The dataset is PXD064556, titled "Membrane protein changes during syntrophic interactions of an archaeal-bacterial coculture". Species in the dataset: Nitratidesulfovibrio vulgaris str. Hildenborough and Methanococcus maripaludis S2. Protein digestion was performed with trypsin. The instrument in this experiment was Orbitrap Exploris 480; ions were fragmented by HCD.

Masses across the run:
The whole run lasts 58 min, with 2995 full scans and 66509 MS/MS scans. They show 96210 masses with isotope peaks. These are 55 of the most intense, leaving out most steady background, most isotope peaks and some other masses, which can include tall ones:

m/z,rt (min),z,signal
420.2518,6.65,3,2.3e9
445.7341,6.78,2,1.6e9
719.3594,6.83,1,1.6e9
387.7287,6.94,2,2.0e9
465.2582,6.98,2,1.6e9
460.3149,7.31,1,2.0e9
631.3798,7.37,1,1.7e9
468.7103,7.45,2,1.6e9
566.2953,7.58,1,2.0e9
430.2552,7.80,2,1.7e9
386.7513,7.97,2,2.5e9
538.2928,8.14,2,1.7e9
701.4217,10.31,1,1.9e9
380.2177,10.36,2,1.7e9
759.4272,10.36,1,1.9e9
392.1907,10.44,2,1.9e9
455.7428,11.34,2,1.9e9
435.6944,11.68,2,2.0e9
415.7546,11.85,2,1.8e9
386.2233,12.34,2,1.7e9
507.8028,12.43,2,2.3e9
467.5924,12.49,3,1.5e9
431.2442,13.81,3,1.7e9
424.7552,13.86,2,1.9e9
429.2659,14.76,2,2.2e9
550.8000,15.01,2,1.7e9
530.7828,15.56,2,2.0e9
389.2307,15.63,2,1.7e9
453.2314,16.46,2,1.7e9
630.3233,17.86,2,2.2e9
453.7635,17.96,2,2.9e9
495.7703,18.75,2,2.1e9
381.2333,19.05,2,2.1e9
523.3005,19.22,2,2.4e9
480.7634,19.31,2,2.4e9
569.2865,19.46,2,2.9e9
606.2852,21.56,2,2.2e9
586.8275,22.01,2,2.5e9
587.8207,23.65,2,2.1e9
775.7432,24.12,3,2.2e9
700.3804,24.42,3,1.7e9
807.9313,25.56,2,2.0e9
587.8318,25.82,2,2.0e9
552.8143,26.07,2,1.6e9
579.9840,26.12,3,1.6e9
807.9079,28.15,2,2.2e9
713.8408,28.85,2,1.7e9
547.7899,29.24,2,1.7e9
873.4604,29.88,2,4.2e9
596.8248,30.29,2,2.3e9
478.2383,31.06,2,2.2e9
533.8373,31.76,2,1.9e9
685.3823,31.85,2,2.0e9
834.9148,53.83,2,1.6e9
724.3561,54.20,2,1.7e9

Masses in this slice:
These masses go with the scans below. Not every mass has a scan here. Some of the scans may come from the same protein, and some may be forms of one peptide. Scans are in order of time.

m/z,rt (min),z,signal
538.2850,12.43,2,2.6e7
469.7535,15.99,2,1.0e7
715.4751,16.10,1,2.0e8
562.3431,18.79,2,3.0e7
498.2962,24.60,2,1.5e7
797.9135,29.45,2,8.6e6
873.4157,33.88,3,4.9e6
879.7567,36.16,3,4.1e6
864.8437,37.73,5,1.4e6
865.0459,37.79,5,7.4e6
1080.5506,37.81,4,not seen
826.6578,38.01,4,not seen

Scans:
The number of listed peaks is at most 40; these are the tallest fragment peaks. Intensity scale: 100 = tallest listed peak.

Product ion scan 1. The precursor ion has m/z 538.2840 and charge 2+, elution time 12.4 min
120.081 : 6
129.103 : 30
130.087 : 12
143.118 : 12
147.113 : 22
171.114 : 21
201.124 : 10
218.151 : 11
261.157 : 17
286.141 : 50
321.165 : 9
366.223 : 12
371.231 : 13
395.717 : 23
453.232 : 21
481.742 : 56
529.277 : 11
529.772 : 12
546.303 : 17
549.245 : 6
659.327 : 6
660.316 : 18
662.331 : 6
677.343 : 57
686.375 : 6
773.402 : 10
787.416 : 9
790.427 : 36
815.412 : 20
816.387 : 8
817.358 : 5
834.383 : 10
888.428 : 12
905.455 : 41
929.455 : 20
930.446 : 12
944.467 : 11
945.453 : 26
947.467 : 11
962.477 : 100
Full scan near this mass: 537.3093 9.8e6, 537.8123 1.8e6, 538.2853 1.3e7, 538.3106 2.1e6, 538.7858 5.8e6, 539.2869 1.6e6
Assigned peaks: {"147.113": "y1 +K", "261.157": "y2 +N", "546.303": "y4 +RE", "677.343": "y5 +M", "790.427": "y6 +I", "395.717": "y6++", "905.455": "y7 +D", "453.232": "y7++", "962.477": "y8 +G", "481.742": "y8++", "171.114": "b2 +LG", "286.141": "b3 +D", "686.375": "b6 +IMR", "815.412": "b7 +E", "929.455": "b8 +N", "129.103": "y1-H2O", "130.087": "y1-NH3", "659.327": "y5-H2O", "660.316": "y5-NH3", "773.402": "y6-NH3", "888.428": "y7-NH3", "944.467": "y8-H2O", "945.453": "y8-NH3", "143.118": "a2", "787.416": "a7", "529.277": "precursor-H2O++", "529.772": "precursor-NH3++"}
Candidate: LGDIMRENK [confident]

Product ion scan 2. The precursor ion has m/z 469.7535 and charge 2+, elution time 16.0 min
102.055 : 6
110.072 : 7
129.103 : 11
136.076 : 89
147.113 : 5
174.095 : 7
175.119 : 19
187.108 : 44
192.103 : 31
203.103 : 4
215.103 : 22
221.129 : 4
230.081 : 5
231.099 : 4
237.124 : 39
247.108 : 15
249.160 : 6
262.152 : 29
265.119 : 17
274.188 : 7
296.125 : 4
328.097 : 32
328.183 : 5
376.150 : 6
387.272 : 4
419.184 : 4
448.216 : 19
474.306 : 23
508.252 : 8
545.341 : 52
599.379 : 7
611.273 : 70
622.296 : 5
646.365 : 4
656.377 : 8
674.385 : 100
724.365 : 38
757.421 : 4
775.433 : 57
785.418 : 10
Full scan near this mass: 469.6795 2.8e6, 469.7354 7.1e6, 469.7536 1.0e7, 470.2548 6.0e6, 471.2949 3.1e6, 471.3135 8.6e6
Assigned peaks: {"175.119": "y1 +R", "274.188": "y2 +V", "387.272": "y3 +L", "474.306": "y4 +S", "545.341": "y5 +A", "674.385": "y6 +E", "775.433": "y7 +T", "265.119": "b2 +YT", "656.377": "y6-H2O", "757.421": "y7-H2O", "247.108": "b2-H2O", "376.150": "b3-H2O", "237.124": "a2", "203.103": "int TE-CO", "231.099": "int TE", "102.055": "imm E", "136.076": "imm Y"}
Candidate: YTEASLVR [confident]

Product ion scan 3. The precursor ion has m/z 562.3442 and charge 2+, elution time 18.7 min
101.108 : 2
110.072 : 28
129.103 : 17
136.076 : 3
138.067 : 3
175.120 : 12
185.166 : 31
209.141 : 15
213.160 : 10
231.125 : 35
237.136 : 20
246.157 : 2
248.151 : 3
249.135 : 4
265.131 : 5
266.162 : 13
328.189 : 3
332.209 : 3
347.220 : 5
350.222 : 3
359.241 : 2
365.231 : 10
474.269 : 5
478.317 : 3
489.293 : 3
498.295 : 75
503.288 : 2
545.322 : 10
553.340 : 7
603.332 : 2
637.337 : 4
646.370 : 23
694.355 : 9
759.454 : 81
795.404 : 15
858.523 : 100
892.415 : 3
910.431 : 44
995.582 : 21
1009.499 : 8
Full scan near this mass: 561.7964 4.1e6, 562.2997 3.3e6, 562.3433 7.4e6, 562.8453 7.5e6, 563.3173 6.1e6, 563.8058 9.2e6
Assigned peaks: {"175.120": "y1 +R", "246.157": "y2 +A", "359.241": "y3 +L", "545.322": "y4 +W", "646.370": "y5 +T", "759.454": "y6 +L", "858.523": "y7 +V", "995.582": "y8 +H", "498.295": "y8++", "266.162": "b2 +KH", "365.231": "b3 +V", "478.317": "b4 +L", "489.293": "y8-H2O++", "248.151": "b2-H2O", "249.135": "b2-NH3", "347.220": "b3-H2O", "101.108": "a1", "553.340": "precursor-H2O++", "209.141": "int HV-CO", "237.136": "int HV", "350.222": "int HVL", "110.072": "imm H"}
Candidate: KHVLTWLAR [confident]
Apparently also in the isolation window: IVDTGYGIER [z=2] - b2 213.160, b3 328.189, y4 474.269, y5 637.337, y6 694.355, y7 795.404, y8 910.431, y9 1009.499

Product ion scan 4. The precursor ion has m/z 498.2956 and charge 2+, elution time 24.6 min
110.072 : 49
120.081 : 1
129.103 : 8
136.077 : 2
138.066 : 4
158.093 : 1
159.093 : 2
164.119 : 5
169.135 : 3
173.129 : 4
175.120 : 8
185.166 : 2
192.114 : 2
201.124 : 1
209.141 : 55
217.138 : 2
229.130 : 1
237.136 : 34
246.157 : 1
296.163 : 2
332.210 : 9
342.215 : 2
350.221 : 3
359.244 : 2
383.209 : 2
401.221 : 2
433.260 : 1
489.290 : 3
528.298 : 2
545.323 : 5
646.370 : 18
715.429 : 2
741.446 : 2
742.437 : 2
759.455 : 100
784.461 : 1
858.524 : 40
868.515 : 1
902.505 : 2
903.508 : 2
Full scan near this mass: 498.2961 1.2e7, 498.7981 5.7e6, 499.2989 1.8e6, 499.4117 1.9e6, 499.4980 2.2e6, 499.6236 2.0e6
Against scan 3, the neutral mass is about 128.10 Da lighter. Shared peaks include scan 3's y1, y2, y3, y4, y5, y6 and y7. Moved by the same mass: that scan's b3 to 237.136 (b2 here), b4 to 350.221 (b3 here).
Assigned peaks: {"175.120": "y1 +R", "246.157": "y2 +A", "359.244": "y3 +L", "545.323": "y4 +W", "646.370": "y5 +T", "759.455": "y6 +L", "858.524": "y7 +V", "237.136": "b2 +HV", "350.221": "b3 +L", "158.093": "y1-NH3", "229.130": "y2-NH3", "342.215": "y3-NH3", "528.298": "y4-NH3", "741.446": "y6-H2O", "332.210": "b3-H2O", "433.260": "b4-H2O", "209.141": "a2", "489.290": "precursor-H2O++", "383.209": "int LTW-H2O", "401.221": "int LTW", "110.072": "imm H", "159.093": "imm W"}
Candidate: HVLTWLAR [confident]

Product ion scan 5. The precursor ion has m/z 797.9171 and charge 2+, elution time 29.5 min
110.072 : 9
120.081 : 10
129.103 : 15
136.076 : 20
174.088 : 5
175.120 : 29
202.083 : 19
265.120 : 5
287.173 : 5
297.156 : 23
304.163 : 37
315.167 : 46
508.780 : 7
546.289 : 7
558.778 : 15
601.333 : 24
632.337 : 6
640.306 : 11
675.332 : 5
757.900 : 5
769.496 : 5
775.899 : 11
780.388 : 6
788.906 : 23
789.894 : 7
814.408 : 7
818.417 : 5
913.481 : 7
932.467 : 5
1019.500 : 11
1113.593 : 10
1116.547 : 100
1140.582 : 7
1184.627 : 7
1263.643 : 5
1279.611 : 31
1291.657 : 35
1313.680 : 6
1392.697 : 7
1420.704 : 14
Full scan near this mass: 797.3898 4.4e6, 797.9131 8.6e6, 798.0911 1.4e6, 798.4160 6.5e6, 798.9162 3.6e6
Assigned peaks: {"175.120": "y1 +R", "304.163": "y2 +E", "546.289": "y4 +LE", "675.332": "y5 +E", "601.333": "y10++", "265.120": "b2 +YT", "1291.657": "b11", "1420.704": "b12 +E", "814.408": "y6-NH3", "913.481": "y7-NH3", "1113.593": "y9-NH3", "1184.627": "y10-NH3", "1313.680": "y11-NH3", "1392.697": "a12", "788.906": "precursor-H2O++", "136.076": "imm Y"}
Candidate: YTEASLVRELEER [confident]

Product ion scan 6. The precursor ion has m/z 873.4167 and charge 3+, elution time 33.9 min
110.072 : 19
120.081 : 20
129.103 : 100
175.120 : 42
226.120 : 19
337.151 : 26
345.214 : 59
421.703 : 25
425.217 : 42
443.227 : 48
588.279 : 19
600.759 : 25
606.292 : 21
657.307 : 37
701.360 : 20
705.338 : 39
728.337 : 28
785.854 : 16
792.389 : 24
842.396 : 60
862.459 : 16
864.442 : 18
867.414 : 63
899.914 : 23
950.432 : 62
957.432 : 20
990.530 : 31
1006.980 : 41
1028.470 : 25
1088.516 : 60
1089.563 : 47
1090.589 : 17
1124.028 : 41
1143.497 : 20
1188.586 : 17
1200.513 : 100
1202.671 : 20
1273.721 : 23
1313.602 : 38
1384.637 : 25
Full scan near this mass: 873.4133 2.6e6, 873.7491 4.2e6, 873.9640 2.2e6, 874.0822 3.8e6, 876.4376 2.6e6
Assigned peaks: {"175.120": "y1 +R", "705.338": "y6", "842.396": "y7 +H", "421.703": "y7++", "957.432": "y8 +D", "1028.470": "y9 +A", "1143.497": "y10 +D", "1200.513": "y11 +G", "600.759": "y11++", "1313.602": "y12 +I", "657.307": "y12++", "1384.637": "y13 +A", "728.337": "y14++ +A", "785.854": "y15++ +D", "899.914": "y17++ +DL", "950.432": "y18++ +T", "1006.980": "y19++ +L", "1088.516": "y20++ +Y", "1124.028": "y21++ +A", "792.389": "y22+++ +K", "443.227": "b4", "606.292": "b5 +Y", "425.217": "b4-H2O", "588.279": "b5-H2O", "701.360": "b6-H2O", "867.414": "precursor-H2O+++", "110.072": "imm H"}
Candidate: ENKAYLTDLDAAIGDADHGINMDR [confident]

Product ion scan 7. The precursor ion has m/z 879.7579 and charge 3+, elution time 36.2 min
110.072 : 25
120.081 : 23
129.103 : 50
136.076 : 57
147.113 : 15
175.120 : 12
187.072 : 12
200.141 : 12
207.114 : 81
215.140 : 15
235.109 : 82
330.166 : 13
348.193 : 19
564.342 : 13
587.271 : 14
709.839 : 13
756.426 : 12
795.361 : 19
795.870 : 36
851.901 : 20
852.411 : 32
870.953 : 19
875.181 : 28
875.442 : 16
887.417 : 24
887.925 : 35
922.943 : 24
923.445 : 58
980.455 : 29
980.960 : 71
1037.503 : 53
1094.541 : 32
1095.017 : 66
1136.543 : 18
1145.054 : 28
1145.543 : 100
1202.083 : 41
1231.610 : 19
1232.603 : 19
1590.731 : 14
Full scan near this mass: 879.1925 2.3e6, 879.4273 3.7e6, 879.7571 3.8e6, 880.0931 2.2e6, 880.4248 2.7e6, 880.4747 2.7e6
Assigned peaks: {"147.113": "y1 +K", "1094.541": "y10", "1231.610": "y11 +H", "795.361": "y15++", "851.901": "y16++ +I", "887.417": "y17++ +A", "922.943": "y18++ +A", "980.455": "y19++ +D", "1145.054": "y22++ +TDL", "235.109": "b2 +AY", "348.193": "b3 +L", "129.103": "y1-H2O", "207.114": "a2", "187.072": "int DA", "215.140": "int LT", "330.166": "int LTD", "110.072": "imm H", "120.081": "imm F", "136.076": "imm Y", "795.870": "y15++ 13C", "852.411": "y16++ 13C", "887.925": "y17++ 13C", "923.445": "y18++ 13C", "980.960": "y19++ 13C"}
Candidate: AYLTDLDAAIGDADHGINMDRGFGK at M+1 [fairly confident]

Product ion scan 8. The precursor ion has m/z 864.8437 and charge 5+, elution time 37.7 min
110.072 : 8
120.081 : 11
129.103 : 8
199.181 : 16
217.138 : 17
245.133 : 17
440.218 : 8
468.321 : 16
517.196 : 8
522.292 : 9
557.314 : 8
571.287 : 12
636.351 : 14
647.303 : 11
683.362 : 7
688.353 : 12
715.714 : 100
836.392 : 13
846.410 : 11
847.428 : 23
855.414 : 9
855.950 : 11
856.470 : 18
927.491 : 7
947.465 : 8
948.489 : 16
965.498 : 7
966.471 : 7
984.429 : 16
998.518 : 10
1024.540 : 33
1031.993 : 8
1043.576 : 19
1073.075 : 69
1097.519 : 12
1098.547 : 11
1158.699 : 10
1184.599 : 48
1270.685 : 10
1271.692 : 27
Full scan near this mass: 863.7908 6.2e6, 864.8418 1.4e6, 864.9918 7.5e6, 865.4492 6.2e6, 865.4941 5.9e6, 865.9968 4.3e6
Assigned peaks: {"1043.576": "y9", "522.292": "y9++", "1024.540": "y18++", "683.362": "y18+++", "1073.075": "y19++ +P", "715.714": "y19+++", "245.133": "b2 +ML", "1031.993": "b19++", "129.103": "y1-H2O", "217.138": "a2", "557.314": "int PGFLAA", "110.072": "imm H", "120.081": "imm F"}
Candidate: MLFPGFLAAMPQKEEGDAELPPLQEGETLHPVSVEKEQK [tentative]

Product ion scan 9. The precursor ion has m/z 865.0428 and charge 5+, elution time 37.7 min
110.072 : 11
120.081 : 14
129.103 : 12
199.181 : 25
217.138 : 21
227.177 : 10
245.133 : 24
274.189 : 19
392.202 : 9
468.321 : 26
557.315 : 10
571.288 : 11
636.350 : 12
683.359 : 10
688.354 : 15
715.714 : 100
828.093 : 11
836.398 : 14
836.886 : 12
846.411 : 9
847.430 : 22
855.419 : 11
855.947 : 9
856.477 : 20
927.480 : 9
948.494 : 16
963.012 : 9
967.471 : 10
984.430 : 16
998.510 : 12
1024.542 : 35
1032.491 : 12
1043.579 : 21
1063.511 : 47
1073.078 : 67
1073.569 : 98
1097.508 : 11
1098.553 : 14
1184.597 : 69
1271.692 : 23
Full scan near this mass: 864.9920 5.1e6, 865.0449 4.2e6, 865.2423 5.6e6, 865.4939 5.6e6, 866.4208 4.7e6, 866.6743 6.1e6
Assigned peaks: {"1043.579": "y9", "1024.542": "y18++", "683.359": "y18+++", "1073.078": "y19++ +P", "715.714": "y19+++", "245.133": "b2 +ML", "392.202": "b3 +F", "948.494": "b9", "967.471": "b18++", "129.103": "y1-H2O", "217.138": "a2", "557.315": "int PGFLAA", "110.072": "imm H", "120.081": "imm F"}
Candidate: MLFPGFLAAMPQKEEGDAELPPLQEGETLHPVSVEKEQK at M+1 [tentative]

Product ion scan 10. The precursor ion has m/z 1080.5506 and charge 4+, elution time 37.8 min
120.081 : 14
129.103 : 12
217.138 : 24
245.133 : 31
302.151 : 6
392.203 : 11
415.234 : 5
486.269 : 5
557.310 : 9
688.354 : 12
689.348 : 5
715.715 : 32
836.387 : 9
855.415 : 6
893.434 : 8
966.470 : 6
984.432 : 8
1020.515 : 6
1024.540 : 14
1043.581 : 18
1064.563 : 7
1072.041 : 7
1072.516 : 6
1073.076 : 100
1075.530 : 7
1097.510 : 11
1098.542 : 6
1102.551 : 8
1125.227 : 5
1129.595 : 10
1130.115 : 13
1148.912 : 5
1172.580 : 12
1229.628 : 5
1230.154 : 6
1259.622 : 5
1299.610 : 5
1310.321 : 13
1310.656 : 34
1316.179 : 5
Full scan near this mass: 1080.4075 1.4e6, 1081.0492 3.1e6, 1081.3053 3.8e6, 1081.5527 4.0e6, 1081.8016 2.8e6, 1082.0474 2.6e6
Assigned peaks: {"1043.581": "y9", "1024.540": "y18++", "1073.076": "y19++ +P", "715.715": "y19+++", "1129.595": "y20++ +L", "1229.628": "y22++ +AE", "1075.530": "y29+++", "245.133": "b2 +ML", "392.203": "b3 +F", "1125.227": "b31+++", "129.103": "y1-H2O", "415.234": "y7-H2O++", "1064.563": "y19-NH3++", "836.387": "b15-H2O++", "217.138": "a2", "120.081": "imm F"}
Candidate: MLFP[Oxidation]GFLAAMPQ[Ammonia-loss]KEEGDAELPPLQEGETLHPVSVEKEQK [doubtful] or MLFPGFLAAM[Oxidation]PQ[Ammonia-loss]KEEGDAELPPLQEGETLHPVSVEKEQK [doubtful]
These differ only in where the modification sits.

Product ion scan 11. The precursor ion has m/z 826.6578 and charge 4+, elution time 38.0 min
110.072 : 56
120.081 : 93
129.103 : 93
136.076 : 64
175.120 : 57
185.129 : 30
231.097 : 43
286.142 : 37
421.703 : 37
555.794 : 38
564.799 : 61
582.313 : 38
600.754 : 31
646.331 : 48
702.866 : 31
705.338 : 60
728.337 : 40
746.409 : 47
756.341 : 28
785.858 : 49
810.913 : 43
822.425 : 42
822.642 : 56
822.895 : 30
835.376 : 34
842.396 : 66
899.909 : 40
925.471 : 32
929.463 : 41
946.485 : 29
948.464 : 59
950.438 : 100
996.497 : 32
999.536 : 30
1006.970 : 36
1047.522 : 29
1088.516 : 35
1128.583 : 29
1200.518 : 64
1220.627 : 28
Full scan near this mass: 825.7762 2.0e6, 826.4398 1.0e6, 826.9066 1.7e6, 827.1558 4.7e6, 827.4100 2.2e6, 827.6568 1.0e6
Compared with scan 6, this peptide measures about 685.37 Da heavier. Recurring here: that scan's y11, y11++, y14++, y15++, y17++, y18++, y19++ and y20++. Shifted by that mass: that scan's b4 to 1128.583 (b10 here).
Assigned peaks: {"175.120": "y1 +R", "705.338": "y6", "842.396": "y7 +H", "421.703": "y7++", "1200.518": "y11", "600.754": "y11++", "728.337": "y14++ +AAI", "785.858": "y15++ +D", "899.909": "y17++ +DL", "950.438": "y18++ +T", "1006.970": "y19++ +L", "1088.516": "y20++ +Y", "286.142": "b3 +LGD", "929.463": "b8", "1128.583": "b10 +KA", "564.799": "b10++", "646.331": "b11++ +Y", "702.866": "b12++ +L", "810.913": "b14++ +TD", "555.794": "b10-H2O++", "185.129": "int AI", "110.072": "imm H", "136.076": "imm Y"}
Candidate: LGDIMRENKAYLTDLDAAIGDADHGINMDR [fairly confident]

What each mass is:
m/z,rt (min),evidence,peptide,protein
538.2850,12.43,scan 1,LGDIMRENK,DAK2 domain protein (Q72DE9)
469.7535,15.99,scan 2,YTEASLVR,topA
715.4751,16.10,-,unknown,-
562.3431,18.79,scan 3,KHVLTWLAR,DAK2 domain protein (Q72DE9)
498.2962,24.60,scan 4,HVLTWLAR,DAK2 domain protein (Q72DE9)
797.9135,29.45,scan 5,YTEASLVRELEER,topA
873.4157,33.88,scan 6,ENKAYLTDLDAAIGDADHGINMDR,DAK2 domain protein (Q72DE9)
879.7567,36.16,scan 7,AYLTDLDAAIGDADHGINMDRGFGK at M+1,DAK2 domain protein (Q72DE9)
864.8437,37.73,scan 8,MLFPGFLAAMPQKEEGDAELPPLQEGETLHPVSVEKEQK (uncertain),"topA, if the peptide is right"
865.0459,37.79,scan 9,MLFPGFLAAMPQKEEGDAELPPLQEGETLHPVSVEKEQK at M+1 (uncertain),"topA, if the peptide is right"
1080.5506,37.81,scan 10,MLFP[Oxidation]GFLAAMPQ[Ammonia-loss]KEEGDAELPPLQEGETLHPVSVEKEQK (only a guess),"topA, if the peptide is right"
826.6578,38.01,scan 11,LGDIMRENKAYLTDLDAAIGDADHGINMDR,DAK2 domain protein (Q72DE9)

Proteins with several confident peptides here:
- Scans 1, 3, 4, 6, 7 and 11: 6 peptides of DAK2 domain protein (DVU_0980, Q72DE9, Nitratidesulfovibrio vulgaris). These scans cover residues 6-48 of its 210 residues.
- Scans 2 and 5: 2 peptides of DNA topoisomerase 1 (topA, Q725N5, Nitratidesulfovibrio vulgaris). These scans cover residues 467-479 of its 760 residues. Scans 8, 9 and 10 may belong here too.